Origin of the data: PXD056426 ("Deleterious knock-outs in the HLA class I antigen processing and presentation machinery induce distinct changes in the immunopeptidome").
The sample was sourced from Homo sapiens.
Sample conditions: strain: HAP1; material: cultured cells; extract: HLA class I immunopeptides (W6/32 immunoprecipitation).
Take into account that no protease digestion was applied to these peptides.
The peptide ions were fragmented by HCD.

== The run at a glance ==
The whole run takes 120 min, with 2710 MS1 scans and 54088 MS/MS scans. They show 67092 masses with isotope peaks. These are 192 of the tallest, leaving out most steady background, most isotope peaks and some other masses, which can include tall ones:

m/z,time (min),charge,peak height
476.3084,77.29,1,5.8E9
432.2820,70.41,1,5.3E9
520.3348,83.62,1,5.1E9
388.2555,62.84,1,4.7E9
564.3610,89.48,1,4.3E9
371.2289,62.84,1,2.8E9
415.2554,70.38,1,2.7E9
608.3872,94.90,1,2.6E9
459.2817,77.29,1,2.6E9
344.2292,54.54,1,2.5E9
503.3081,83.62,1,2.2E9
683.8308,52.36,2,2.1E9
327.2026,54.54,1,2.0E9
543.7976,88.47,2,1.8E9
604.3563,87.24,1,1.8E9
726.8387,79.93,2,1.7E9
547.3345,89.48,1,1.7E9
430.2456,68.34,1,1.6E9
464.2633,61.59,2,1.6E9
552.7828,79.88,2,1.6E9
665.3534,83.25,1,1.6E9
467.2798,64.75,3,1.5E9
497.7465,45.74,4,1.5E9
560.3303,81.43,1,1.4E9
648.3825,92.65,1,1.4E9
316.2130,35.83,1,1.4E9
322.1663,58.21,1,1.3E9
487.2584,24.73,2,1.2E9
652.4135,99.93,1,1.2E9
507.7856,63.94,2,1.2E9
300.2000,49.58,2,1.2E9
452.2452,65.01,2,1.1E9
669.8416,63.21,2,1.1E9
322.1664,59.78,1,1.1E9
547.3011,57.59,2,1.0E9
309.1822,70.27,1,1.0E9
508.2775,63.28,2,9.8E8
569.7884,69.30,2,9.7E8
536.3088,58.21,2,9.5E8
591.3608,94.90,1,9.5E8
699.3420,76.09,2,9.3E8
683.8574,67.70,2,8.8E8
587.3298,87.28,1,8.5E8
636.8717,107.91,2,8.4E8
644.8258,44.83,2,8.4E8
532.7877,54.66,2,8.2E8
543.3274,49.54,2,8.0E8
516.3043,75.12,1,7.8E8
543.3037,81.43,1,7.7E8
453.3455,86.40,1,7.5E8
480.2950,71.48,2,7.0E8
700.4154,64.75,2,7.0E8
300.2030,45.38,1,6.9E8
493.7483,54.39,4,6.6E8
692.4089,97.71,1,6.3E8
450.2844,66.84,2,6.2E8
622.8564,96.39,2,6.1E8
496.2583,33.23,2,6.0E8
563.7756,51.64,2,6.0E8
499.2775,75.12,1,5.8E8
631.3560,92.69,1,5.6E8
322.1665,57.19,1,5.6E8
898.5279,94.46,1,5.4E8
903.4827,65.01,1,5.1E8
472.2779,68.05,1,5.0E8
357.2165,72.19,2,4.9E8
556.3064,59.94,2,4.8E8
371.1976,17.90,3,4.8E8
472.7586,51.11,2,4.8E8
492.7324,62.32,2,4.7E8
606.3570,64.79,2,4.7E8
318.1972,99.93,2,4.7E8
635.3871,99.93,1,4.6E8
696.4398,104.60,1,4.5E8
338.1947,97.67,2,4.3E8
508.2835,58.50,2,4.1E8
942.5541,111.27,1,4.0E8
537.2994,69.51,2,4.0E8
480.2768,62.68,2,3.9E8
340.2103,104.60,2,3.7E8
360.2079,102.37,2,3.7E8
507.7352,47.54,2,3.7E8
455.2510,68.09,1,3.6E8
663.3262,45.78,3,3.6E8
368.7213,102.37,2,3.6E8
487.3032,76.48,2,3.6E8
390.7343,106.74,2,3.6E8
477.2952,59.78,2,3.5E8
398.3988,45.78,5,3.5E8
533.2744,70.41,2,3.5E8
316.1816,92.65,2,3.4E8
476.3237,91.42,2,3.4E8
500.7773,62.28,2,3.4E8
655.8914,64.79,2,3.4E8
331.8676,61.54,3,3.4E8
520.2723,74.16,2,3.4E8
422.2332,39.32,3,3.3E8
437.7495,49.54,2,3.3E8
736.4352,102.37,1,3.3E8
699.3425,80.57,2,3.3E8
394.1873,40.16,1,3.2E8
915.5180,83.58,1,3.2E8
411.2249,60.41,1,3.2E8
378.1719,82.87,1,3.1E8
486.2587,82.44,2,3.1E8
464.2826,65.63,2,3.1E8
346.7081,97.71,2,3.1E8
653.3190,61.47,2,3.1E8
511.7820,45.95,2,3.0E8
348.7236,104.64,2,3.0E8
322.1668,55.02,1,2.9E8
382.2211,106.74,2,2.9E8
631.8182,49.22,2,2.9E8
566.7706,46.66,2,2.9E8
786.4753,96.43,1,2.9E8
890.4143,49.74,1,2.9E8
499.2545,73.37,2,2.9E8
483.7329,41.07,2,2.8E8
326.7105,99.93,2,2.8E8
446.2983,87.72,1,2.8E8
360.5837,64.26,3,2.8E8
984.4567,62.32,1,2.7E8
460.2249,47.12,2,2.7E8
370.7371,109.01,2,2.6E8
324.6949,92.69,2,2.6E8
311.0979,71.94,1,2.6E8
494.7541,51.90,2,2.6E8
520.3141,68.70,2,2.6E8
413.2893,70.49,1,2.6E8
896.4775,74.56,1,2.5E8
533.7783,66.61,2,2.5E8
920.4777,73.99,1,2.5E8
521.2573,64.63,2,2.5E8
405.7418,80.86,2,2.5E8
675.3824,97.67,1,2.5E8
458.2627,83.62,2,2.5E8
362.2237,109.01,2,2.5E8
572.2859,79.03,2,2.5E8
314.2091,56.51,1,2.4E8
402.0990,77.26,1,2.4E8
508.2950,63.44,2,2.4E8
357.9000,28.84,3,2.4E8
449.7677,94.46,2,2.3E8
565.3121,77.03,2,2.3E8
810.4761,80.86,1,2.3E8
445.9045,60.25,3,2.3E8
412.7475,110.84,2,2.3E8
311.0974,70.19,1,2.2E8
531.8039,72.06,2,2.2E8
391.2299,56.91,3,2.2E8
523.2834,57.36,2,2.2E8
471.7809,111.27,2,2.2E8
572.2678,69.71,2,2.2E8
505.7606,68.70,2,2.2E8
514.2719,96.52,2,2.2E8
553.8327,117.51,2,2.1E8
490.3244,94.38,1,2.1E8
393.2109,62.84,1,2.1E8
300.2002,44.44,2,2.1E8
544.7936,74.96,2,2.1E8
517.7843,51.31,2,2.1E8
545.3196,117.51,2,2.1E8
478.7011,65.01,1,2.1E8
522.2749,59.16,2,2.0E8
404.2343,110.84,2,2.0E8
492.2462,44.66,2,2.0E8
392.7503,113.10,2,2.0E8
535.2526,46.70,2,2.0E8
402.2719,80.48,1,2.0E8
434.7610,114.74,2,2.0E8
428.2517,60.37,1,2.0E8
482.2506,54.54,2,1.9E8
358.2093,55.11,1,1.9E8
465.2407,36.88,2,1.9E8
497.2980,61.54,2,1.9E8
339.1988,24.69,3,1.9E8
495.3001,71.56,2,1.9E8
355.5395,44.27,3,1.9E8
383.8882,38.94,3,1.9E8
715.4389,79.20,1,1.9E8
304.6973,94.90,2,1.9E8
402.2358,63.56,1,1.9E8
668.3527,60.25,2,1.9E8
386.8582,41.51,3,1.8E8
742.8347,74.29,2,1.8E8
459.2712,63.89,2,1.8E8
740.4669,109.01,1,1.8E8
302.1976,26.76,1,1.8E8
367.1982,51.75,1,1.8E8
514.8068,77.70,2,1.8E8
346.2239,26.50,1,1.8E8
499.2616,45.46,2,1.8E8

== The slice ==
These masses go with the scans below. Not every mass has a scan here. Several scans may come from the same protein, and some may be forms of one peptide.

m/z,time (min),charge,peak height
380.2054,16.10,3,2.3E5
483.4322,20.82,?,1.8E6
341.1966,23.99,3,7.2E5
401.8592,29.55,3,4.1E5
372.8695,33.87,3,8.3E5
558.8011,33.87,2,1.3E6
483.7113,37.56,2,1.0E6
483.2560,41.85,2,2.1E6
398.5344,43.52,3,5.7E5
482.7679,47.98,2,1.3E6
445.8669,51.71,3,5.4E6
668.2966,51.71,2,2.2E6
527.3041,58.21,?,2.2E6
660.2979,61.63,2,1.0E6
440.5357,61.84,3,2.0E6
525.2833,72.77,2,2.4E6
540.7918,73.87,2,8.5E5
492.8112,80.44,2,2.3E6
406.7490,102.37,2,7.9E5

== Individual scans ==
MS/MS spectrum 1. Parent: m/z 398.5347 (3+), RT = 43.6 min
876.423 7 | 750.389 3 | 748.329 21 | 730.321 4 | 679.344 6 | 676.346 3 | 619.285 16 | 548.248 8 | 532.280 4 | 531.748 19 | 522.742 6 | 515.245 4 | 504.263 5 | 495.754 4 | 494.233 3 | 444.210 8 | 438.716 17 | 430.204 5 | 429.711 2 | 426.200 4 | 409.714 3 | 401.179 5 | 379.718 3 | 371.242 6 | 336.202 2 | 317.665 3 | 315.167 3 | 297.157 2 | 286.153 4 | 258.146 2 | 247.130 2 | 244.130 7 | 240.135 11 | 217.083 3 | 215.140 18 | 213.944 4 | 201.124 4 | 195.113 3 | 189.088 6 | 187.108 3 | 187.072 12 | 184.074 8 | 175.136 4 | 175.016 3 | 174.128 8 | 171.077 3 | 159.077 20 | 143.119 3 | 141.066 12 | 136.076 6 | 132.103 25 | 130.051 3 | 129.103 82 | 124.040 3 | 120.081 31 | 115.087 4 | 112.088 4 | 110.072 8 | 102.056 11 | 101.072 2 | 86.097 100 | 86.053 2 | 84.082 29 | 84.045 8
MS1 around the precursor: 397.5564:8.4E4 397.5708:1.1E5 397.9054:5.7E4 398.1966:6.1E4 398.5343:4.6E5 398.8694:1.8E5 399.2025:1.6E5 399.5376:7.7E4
Peaks accounted for: 132.10 y1; 247.13 y2; 532.28 y4; 679.34 y5; 750.39 y6; 504.26 y8++; 187.07 b2; 315.17 b3; 444.21 b4; 515.25 b5; 409.71 b7++; 531.75 b9++; 495.75 y8-NH3++; 297.16 b3-H2O; 426.20 b4-H2O; 522.74 b9-H2O++; 159.08 a2; 240.14 int(EK-H2O); 258.15 int(EK); 286.15 int(RE); 401.18 int(RED); 548.25 int(FRED); 84.05 imm. E-H2O; 84.08 imm. K-NH3; 86.10 imm. L/I; 102.06 imm. E; 112.09 imm. R-NH3; 120.08 imm. F
Sequence: GEKEAFREDL [0.99]

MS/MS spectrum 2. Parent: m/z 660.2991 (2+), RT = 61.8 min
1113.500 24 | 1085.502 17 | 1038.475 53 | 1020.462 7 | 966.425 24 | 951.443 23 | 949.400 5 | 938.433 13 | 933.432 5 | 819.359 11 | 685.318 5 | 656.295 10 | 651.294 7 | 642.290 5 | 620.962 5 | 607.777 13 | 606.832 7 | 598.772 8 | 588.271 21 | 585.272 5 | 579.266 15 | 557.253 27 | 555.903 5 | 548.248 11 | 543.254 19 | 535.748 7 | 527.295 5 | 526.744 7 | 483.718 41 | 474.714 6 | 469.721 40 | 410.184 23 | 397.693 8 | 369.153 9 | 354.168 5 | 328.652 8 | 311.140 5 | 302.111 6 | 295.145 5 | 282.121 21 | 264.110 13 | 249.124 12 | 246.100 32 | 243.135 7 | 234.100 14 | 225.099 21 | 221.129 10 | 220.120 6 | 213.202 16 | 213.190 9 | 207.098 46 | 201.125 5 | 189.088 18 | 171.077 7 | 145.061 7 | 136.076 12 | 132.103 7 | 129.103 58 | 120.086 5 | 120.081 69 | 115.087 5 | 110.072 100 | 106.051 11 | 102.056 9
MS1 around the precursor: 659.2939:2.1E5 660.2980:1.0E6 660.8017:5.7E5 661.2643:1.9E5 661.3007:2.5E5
Peaks accounted for: 106.05 y1; 207.10 y2; 354.17 y3; 951.44 y7; 1038.48 y8; 588.27 y9++; 145.06 b2; 282.12 b3; 369.15 b4; 656.30 b6; 328.65 b6++; 819.36 b7; 410.18 b7++; 966.43 b8; 483.72 b8++; 1113.50 b9; 557.25 b9++; 607.78 b10++; 189.09 y2-H2O; 933.43 y7-H2O; 1020.46 y8-H2O; 579.27 y9-H2O++; 264.11 b3-H2O; 949.40 b8-NH3; 474.71 b8-H2O++; 548.25 b9-H2O++; 598.77 b10-H2O++; 938.43 a8; 1085.50 a9; 651.29 precursor-H2O++; 221.13 int(FT-CO); 225.10 int(SH); 249.12 int(FT); 295.15 int(FF); 311.14 int(YF); 110.07 imm. H; 120.08 imm. F; 136.08 imm. Y
Sequence: GSHSMRYFFTS [0.99]

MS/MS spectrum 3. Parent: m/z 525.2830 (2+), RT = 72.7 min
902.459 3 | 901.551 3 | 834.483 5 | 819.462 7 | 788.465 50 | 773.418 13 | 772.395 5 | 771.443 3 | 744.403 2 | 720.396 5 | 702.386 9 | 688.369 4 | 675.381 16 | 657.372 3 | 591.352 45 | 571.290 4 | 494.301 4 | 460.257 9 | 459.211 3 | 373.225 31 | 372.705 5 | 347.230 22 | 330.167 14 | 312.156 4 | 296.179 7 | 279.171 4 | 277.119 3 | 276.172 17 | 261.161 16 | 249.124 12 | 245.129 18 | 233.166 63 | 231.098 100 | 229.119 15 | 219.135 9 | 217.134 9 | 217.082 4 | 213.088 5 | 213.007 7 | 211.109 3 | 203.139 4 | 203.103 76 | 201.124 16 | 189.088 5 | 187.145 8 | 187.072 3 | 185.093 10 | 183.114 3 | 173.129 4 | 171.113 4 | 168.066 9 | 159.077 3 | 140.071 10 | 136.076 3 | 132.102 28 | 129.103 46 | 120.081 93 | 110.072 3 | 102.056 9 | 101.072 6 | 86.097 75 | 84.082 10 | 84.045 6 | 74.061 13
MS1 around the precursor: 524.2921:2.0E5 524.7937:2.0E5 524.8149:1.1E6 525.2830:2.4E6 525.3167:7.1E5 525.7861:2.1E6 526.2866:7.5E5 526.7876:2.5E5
Peaks accounted for: 132.10 y1; 219.14 y2; 347.23 y3; 494.30 y4; 591.35 y5; 296.18 y5++; 720.40 y6; 819.46 y7; 231.10 b2; 330.17 b3; 459.21 b4; 201.12 y2-H2O; 702.39 y6-H2O; 213.09 b2-H2O; 312.16 b3-H2O; 74.06 a1; 203.10 a2; 211.11 int(EV-H2O); 217.13 int(PF-CO); 229.12 int(EV); 245.13 int(PF); 276.17 int(FK); 373.23 int(PFK); 460.26 int(PFKS); 84.05 imm. E-H2O; 84.08 imm. K-NH3; 86.10 imm. L/I; 102.06 imm. E; 120.08 imm. F
Sequence: TEVEPFKSL [0.99]

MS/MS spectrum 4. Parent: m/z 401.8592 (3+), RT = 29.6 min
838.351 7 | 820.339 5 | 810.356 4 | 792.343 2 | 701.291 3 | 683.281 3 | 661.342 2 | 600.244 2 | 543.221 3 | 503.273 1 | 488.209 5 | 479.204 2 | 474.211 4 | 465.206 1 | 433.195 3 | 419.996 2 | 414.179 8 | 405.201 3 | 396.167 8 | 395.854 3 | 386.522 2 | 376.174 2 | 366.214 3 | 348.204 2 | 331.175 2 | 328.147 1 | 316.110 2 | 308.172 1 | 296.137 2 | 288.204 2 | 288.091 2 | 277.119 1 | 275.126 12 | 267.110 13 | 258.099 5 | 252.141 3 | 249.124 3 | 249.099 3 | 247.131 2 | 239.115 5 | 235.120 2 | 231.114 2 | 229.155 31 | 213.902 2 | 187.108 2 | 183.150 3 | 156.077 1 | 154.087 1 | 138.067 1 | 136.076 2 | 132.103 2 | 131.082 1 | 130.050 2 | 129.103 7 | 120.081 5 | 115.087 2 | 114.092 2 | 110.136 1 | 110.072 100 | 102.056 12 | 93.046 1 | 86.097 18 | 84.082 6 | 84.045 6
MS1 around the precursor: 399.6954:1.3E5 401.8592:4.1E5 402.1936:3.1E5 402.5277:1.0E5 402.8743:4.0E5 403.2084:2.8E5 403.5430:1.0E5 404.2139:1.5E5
Peaks accounted for: 132.10 y1; 229.16 y2; 366.21 y3; 503.27 y4; 252.14 y4++; 661.34 y6; 331.18 y6++; 267.11 b2; 414.18 b3; 543.22 b4; 600.24 b5; 701.29 b6; 838.35 b7; 488.21 b8++; 114.09 y1-H2O; 348.20 y3-H2O; 249.10 b2-H2O; 396.17 b3-H2O; 683.28 b6-H2O; 820.34 b7-H2O; 479.20 b8-H2O++; 239.12 a2; 810.36 a7; 395.85 precursor-H2O+++; 235.12 int(HP); 247.13 int(HH-CO); 249.12 int(EF-CO); 275.13 int(HH); 277.12 int(EF); 296.14 int(GTH); 376.17 int(THH); 433.20 int(GTHH); 84.05 imm. E-H2O; 86.10 imm. L/I; 102.06 imm. E; 110.07 imm. H; 120.08 imm. F
Sequence: HEFEGTHHPL [0.99]

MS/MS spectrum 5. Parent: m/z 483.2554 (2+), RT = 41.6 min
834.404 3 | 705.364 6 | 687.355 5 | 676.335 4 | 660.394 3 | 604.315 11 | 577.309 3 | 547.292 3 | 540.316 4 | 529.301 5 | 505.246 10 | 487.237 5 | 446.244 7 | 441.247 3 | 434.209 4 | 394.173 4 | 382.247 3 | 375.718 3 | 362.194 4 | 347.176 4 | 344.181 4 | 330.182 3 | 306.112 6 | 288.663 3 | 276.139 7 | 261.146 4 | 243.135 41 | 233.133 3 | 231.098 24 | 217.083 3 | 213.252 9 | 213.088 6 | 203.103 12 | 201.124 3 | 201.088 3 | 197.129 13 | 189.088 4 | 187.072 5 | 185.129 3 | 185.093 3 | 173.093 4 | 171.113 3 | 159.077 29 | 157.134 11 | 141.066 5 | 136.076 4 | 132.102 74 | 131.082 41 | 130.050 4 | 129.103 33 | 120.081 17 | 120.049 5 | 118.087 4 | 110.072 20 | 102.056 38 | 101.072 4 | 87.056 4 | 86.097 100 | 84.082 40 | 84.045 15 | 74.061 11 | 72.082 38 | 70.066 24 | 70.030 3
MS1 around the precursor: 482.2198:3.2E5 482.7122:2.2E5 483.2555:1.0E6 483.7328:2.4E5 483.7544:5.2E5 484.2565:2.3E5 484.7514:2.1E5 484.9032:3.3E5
Peaks accounted for: 132.10 y1; 261.15 y2; 362.19 y3; 660.39 y6; 159.08 b2; 306.11 b3; 434.21 b4; 505.25 b5; 604.32 b6; 705.36 b7; 834.40 b8; 243.14 y2-H2O; 344.18 y3-H2O; 141.07 b2-H2O; 441.25 b5-CH4SO; 487.24 b5-H2O; 540.32 b6-CH4SO; 687.36 b7-H2O; 131.08 a2; 171.11 int(AV); 201.12 int(VT); 203.10 int(TE-CO); 213.09 int(TE-H2O); 231.10 int(TE); 276.14 int(M[Oxidation]K); 347.18 int(AM[Oxidation]K); 446.24 int(M[Oxidation]KAV); 72.08 imm. V; 74.06 imm. T; 84.05 imm. E-H2O; 84.08 imm. K-NH3; 86.10 imm. L/I; 102.06 imm. E
Sequence: SAM[Oxidation]KAVTEL [0.99]

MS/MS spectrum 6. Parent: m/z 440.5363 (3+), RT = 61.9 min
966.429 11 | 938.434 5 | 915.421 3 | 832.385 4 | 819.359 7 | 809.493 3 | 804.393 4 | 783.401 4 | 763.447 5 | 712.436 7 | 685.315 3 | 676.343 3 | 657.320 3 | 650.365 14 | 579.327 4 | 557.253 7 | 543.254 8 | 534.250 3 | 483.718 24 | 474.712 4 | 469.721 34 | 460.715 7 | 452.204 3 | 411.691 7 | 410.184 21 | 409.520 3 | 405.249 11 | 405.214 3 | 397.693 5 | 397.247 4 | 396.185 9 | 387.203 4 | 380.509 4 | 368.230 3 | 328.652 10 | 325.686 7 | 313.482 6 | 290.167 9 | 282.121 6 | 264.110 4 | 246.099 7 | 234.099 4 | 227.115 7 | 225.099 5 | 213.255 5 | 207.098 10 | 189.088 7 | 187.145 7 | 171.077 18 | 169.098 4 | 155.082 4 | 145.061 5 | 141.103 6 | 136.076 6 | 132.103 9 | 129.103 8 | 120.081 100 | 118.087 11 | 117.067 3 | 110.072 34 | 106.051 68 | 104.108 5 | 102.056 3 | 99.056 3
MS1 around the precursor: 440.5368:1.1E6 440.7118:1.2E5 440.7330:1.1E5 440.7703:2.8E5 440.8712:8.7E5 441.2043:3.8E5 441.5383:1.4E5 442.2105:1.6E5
Same neutral mass as scan 2, at another charge and at about the same time. The peaks in common include that scan's b6++, b7, b7++, b8, b8++, b9++, y1 and y2.
Peaks accounted for: 106.05 y1; 207.10 y2; 145.06 b2; 282.12 b3; 328.65 b6++; 819.36 b7; 410.18 b7++; 966.43 b8; 483.72 b8++; 557.25 b9++; 189.09 y2-H2O; 264.11 b3-H2O; 474.71 b8-H2O++; 117.07 a2; 938.43 a8; 225.10 int(SH); 110.07 imm. H; 120.08 imm. F; 136.08 imm. Y
Sequence: GSHSMRYFFTS [0.99]

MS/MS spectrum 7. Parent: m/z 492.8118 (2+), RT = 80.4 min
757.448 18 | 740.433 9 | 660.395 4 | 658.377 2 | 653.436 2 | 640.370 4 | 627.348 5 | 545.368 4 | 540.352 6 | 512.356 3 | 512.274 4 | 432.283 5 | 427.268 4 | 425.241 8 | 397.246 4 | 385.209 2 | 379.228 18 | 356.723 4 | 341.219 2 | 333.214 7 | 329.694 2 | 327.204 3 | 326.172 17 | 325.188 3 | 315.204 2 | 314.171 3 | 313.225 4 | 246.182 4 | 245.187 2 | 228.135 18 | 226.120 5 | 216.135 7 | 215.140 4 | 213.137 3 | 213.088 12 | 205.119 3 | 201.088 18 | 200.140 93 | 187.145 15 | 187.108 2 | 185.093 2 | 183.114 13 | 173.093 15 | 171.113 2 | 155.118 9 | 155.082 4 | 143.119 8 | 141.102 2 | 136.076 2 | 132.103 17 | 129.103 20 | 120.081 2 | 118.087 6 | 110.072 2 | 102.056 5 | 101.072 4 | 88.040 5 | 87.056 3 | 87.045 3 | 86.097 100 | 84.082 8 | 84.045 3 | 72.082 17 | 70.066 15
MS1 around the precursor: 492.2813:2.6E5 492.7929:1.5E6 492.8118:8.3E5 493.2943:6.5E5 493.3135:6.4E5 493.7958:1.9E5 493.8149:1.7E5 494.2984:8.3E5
Peaks accounted for: 132.10 y1; 245.19 y2; 201.09 b2; 314.17 b3; 385.21 b4; 627.35 b6; 740.43 b7; 173.09 a2; 313.23 int(IAK); 341.22 int(NLI); 427.27 int(IAKN); 84.05 imm. E-H2O; 84.08 imm. K-NH3; 86.10 imm. L/I; 87.06 imm. N; 102.06 imm. E
Sequence: AEIAKNLIL [0.95]
Looks chimeric with: NLPDIVSKV (2+), giving 118.09 y1; 228.14 b2; 246.18 y2; 325.19 b3; 333.21 y3; 432.28 y4; 545.37 y5; 660.40 y6; 757.45 y7

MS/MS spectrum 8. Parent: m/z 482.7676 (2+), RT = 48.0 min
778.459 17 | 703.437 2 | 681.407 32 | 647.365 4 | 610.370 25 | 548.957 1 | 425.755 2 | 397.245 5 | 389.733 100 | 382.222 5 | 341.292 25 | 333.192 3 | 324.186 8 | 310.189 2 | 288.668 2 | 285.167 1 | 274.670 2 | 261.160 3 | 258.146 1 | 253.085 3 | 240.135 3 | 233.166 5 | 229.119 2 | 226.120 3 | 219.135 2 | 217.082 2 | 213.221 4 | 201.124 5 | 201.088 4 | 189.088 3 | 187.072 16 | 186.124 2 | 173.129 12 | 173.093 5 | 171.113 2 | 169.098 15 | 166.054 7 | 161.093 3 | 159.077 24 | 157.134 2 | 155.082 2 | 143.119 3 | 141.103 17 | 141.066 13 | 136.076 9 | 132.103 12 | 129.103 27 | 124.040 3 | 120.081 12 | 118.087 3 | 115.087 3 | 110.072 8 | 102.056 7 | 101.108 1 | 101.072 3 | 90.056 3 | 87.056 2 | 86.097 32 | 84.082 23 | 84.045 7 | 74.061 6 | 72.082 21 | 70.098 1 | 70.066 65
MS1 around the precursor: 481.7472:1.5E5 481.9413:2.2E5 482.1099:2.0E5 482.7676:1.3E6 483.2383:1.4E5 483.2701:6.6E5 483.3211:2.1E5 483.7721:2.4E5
Peaks accounted for: 132.10 y1; 397.25 y4; 610.37 y6; 681.41 y7; 778.46 y8; 389.73 y8++; 187.07 b2; 159.08 a2; 141.10 int(PA-CO); 169.10 int(PA); 226.12 int(PAG); 285.17 int(AGR); 382.22 int(PAGR); 70.07 imm. P; 84.05 imm. E-H2O; 86.10 imm. L/I; 102.06 imm. E
Sequence: GEPAGRPPAL [0.99]

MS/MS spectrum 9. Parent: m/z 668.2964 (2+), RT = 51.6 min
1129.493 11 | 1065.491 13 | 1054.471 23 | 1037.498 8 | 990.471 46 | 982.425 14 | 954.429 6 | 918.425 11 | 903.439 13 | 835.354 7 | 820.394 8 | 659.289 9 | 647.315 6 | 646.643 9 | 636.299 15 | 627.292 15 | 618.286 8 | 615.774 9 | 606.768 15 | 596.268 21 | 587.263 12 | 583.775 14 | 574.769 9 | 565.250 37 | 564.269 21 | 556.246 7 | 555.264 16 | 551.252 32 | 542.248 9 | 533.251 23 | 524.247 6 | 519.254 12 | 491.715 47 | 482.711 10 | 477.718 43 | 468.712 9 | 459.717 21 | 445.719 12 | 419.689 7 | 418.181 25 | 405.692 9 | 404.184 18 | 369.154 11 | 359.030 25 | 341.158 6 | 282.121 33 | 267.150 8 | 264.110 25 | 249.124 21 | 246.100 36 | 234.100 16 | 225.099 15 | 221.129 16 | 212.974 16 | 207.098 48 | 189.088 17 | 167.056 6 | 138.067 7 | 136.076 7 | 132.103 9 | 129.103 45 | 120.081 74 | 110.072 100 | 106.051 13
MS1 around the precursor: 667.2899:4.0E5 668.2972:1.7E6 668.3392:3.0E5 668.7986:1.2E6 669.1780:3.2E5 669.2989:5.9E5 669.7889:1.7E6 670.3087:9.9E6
Compared with scan 6, the neutral mass is about 15.99 Da heavier. Shared peaks include scan 6's b3, y1 and y2. Moved by the same mass, divided by the ion's charge: scan 6's b7 to 835.35, b7++ to 418.18, b8 to 982.43, b8++ to 491.72, b9++ to 565.25.
Peaks accounted for: 106.05 y1; 207.10 y2; 1054.47 y8; 596.27 y9++; 282.12 b3; 369.15 b4; 835.35 b7; 418.18 b7++; 982.43 b8; 491.72 b8++; 1129.49 b9; 565.25 b9++; 615.77 b10++; 189.09 y2-H2O; 903.44 y7-CH4SO; 990.47 y8-CH4SO; 564.27 y9-CH4SO++; 587.26 y9-H2O++; 264.11 b3-H2O; 918.43 b8-CH4SO; 482.71 b8-H2O++; 1065.49 b9-CH4SO; 556.25 b9-H2O++; 606.77 b10-H2O++; 341.16 a4; 954.43 a8; 636.30 precursor-CH4SO++; 659.29 precursor-H2O++; 221.13 int(FT-CO); 225.10 int(SH); 249.12 int(FT); 110.07 imm. H; 120.08 imm. F; 136.08 imm. Y
Sequence: GSHSM[Oxidation]RYFFTS [0.99]

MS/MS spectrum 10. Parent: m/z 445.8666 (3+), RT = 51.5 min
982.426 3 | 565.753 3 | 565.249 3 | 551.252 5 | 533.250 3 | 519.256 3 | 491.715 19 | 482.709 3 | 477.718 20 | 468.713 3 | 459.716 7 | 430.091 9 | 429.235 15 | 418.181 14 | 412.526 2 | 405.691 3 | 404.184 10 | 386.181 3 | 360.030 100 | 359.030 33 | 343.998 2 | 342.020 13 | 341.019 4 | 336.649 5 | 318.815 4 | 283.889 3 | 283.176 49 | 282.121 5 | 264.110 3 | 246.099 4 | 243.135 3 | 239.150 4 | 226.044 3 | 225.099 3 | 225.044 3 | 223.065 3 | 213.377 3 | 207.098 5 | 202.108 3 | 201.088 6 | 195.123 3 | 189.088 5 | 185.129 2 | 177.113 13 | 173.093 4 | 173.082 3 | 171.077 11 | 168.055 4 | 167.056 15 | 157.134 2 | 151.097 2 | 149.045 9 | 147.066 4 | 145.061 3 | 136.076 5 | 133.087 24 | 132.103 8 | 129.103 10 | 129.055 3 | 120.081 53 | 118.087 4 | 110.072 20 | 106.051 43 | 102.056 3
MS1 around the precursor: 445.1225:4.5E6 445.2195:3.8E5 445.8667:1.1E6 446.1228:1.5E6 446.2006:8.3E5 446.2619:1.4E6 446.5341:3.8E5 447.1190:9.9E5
Same neutral mass as scan 9, in a different charge state and at about the same time. Recurring here: that scan's b3, b7++, b8, b8++, b9++, y1 and y2.
Peaks accounted for: 106.05 y1; 207.10 y2; 145.06 b2; 282.12 b3; 336.65 b6++; 418.18 b7++; 982.43 b8; 491.72 b8++; 565.25 b9++; 189.09 y2-H2O; 264.11 b3-H2O; 482.71 b8-H2O++; 110.07 imm. H; 120.08 imm. F; 136.08 imm. Y; 565.75 b9++ M+1
Sequence: GSHSM[Oxidation]RYFFTS [0.99]

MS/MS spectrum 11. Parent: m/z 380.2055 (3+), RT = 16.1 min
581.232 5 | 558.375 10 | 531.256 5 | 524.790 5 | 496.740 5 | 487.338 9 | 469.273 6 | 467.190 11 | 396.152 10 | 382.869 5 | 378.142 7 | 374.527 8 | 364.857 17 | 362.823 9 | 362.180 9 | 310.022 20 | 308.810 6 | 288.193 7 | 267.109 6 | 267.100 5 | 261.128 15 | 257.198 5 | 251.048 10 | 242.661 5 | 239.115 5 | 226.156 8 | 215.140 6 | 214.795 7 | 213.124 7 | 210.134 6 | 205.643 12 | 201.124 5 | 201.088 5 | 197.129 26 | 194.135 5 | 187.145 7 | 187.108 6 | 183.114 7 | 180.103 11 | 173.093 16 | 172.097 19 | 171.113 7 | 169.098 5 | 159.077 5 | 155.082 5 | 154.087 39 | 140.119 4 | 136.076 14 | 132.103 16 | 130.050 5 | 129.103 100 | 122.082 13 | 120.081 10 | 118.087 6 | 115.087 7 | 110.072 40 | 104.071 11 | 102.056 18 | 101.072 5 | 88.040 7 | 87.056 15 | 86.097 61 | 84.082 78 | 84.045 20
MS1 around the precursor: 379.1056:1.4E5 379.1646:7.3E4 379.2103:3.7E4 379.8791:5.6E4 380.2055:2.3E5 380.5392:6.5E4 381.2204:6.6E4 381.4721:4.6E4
Peaks accounted for: 132.10 y1; 487.34 y4; 558.38 y5; 267.11 b2; 396.15 b3; 467.19 b4; 581.23 b5; 378.14 b3-H2O; 239.12 a2; 374.53 precursor-NH3+++; 84.05 imm. E-H2O; 84.08 imm. K-NH3; 86.10 imm. L/I; 87.06 imm. N; 102.06 imm. E; 110.07 imm. H
Sequence: HEEANAARKL [0.99]

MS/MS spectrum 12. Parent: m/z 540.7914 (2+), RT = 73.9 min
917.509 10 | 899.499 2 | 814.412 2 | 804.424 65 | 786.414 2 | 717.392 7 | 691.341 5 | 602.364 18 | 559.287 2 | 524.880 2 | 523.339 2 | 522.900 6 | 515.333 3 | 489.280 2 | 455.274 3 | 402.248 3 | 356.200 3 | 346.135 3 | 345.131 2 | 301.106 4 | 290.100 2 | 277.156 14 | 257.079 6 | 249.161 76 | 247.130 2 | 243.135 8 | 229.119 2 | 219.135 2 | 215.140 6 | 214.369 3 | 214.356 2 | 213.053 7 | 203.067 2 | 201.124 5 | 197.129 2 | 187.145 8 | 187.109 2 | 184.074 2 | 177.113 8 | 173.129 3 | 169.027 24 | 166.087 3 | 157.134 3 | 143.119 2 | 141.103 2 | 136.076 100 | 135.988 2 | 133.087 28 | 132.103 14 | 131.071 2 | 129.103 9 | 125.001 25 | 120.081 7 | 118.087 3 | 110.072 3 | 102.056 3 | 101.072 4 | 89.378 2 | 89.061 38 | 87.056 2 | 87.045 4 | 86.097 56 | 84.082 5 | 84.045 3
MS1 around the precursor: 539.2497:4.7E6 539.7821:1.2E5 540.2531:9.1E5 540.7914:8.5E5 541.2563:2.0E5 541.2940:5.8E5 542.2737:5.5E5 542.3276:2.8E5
Peaks accounted for: 132.10 y1; 402.25 y3; 515.33 y4; 602.36 y5; 717.39 y6; 804.42 y7; 917.51 y8; 277.16 b2; 229.12 y2-NH3; 786.41 y7-H2O; 899.50 y8-H2O; 249.16 a2; 173.13 int(LS-CO); 201.12 int(LS); 203.07 int(SD); 290.10 int(SDS); 86.10 imm. L/I; 87.06 imm. N; 136.08 imm. Y
Sequence: YLSDSLRNL [0.99]

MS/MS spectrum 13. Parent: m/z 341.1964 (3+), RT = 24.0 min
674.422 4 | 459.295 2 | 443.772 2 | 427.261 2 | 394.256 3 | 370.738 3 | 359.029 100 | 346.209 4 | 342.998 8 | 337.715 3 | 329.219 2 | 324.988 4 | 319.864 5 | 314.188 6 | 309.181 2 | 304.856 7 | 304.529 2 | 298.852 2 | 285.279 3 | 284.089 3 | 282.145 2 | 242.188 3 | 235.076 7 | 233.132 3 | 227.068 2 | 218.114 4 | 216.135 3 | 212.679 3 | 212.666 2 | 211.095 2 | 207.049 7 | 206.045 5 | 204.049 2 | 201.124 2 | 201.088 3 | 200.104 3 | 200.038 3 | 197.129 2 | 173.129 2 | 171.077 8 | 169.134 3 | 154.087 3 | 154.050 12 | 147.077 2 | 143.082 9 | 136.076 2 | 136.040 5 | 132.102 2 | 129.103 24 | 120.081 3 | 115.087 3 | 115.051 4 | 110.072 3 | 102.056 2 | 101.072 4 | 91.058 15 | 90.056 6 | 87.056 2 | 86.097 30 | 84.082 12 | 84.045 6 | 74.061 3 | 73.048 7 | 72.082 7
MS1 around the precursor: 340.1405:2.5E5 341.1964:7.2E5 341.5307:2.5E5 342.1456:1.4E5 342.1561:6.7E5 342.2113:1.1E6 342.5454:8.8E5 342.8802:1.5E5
Peaks accounted for: 90.06 y1; 218.11 y2; 346.21 y3; 459.30 y4; 674.42 y6; 337.72 y6++; 394.26 y7++; 235.08 b2; 282.15 b5++; 200.10 y2-H2O; 201.09 y2-NH3; 171.08 b2-CH4SO; 319.86 precursor-CH4SO+++; 84.05 imm. Q-NH3; 84.08 imm. K-NH3; 86.10 imm. L/I; 101.07 imm. Q
Sequence: SM[Oxidation]ISKLKQA [0.99]

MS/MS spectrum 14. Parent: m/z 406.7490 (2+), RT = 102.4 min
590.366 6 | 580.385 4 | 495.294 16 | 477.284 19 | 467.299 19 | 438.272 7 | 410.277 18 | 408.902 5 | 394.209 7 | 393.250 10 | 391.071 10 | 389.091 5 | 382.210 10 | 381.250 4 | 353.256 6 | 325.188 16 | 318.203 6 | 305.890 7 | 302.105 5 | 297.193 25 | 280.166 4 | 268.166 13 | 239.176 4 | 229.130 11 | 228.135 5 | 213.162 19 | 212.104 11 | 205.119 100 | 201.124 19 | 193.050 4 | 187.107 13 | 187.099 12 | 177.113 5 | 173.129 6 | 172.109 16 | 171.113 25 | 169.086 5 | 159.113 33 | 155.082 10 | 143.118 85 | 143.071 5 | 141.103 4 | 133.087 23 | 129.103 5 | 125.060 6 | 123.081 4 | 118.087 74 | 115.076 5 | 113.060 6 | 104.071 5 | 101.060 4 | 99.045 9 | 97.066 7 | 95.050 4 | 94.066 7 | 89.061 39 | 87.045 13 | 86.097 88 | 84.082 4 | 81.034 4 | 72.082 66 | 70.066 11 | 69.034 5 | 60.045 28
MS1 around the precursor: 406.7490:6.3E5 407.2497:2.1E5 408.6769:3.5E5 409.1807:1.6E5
Peaks accounted for: 118.09 y1; 205.12 y2; 318.20 y3; 171.11 b2; 228.14 b3; 325.19 b4; 382.21 b5; 495.29 b6; 187.11 y2-H2O; 477.28 b6-H2O; 590.37 b7-H2O; 143.12 a2; 297.19 a4; 467.30 a6; 155.08 int(GP); 173.13 int(IS-CO); 201.12 int(IS); 212.10 int(GPG); 268.17 int(LGP); 381.25 int(PGLI); 60.05 imm. S; 70.07 imm. P; 72.08 imm. V; 86.10 imm. L/I
Sequence: GLGPGLISV [0.70]; or AGPVGLLSV [0.15]; or VPAGGLLSV [0.10]
More than one peptide fits the precursor and some of the fragments.

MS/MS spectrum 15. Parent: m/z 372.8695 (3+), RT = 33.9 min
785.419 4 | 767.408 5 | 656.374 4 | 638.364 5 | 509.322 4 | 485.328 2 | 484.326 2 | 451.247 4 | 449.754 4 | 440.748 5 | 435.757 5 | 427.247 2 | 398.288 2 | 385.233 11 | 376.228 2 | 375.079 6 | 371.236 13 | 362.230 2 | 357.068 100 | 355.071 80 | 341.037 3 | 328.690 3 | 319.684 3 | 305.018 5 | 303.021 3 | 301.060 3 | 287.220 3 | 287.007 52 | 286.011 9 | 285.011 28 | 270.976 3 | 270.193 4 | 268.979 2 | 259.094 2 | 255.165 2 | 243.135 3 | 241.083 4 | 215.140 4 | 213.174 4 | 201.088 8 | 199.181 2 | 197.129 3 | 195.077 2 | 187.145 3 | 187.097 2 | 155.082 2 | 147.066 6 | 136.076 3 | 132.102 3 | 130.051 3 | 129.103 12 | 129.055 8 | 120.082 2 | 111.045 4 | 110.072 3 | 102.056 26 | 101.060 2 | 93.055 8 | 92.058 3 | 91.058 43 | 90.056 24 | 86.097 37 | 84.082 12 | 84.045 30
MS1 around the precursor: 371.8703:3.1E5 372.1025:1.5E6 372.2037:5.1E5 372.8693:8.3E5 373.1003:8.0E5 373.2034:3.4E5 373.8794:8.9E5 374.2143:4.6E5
Peaks accounted for: 90.06 y1; 270.19 b2; 398.29 b3; 656.37 b5; 328.69 b5++; 385.23 b6++; 449.75 b7++; 201.09 y2-H2O; 509.32 b4-H2O; 255.17 b4-H2O++; 638.36 b5-H2O; 319.68 b5-H2O++; 376.23 b6-H2O++; 440.75 b7-H2O++; 84.05 imm. E-H2O; 84.08 imm. K-NH3; 86.10 imm. L/I; 102.06 imm. E
Sequence: RLKEELEEA [0.99]

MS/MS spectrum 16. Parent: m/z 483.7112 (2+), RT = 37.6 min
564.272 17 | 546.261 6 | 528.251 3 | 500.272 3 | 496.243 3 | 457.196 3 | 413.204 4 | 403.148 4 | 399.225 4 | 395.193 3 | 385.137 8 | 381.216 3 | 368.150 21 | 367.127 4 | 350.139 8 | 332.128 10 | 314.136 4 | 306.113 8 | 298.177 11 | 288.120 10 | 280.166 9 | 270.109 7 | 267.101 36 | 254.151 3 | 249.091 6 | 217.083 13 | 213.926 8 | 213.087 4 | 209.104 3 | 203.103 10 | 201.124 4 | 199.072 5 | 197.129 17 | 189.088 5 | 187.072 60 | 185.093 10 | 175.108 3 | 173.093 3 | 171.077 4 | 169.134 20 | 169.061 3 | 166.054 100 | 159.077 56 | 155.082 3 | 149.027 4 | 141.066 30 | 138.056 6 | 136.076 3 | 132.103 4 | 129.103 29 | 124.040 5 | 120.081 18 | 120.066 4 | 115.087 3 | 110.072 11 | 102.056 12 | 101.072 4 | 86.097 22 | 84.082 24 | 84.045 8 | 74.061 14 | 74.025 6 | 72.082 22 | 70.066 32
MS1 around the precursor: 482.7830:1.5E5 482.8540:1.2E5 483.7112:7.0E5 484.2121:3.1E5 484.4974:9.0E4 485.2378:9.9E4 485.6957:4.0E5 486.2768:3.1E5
Peaks accounted for: 166.05 y1; 267.10 y2; 368.15 y3; 564.27 y5; 187.07 b2; 288.12 b3; 403.15 b4; 203.10 y2-CH4SO; 249.09 y2-H2O; 350.14 y3-H2O; 500.27 y5-CH4SO; 546.26 y5-H2O; 169.06 b2-H2O; 270.11 b3-H2O; 385.14 b4-H2O; 159.08 a2; 169.13 int(PV-CO); 185.09 int(DP-CO); 189.09 int(TD-CO); 197.13 int(PV); 199.07 int(TD-H2O); 201.12 int(VT); 213.09 int(DP); 217.08 int(TD); 280.17 int(PVT-H2O); 298.18 int(PVT); 314.14 int(TDP); 399.23 int(PVTT); 413.20 int(TDPV); 70.07 imm. P; 72.08 imm. V; 74.06 imm. T; 84.05 imm. E-H2O; 102.06 imm. E
Sequence: GETDPVTTM[Oxidation] [0.99]

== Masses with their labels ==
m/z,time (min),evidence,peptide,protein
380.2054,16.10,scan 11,HEEANAARKL,PRPF3
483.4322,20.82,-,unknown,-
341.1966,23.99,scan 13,SM[Oxidation]ISKLKQA,CUL1
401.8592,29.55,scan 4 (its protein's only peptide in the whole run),HEFEGTHHPL,SASH1 (rests on one peptide)
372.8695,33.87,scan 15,RLKEELEEA,EIF4G1
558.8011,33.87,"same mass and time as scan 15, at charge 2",RLKEELEEA,EIF4G1
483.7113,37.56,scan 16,GETDPVTTM[Oxidation],HAGH
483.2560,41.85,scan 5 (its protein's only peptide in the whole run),SAM[Oxidation]KAVTEL,YWHAH (rests on one peptide)
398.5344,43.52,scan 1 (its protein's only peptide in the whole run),GEKEAFREDL,PARP2 (rests on one peptide)
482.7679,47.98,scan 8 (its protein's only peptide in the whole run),GEPAGRPPAL,TSPO (rests on one peptide)
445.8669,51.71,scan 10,GSHSM[Oxidation]RYFFTS,HLA-A
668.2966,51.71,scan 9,GSHSM[Oxidation]RYFFTS,HLA-A
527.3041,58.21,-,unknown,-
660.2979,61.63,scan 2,GSHSMRYFFTS,HLA-A
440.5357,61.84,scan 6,GSHSMRYFFTS,HLA-A
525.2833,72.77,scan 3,TEVEPFKSL,CNNM1
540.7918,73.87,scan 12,YLSDSLRNL,FAM83D
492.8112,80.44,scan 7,AEIAKNLIL,SAE1
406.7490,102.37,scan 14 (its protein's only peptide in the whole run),GLGPGLISV (uncertain),"KIRREL2, if the peptide is right (rests on one peptide)"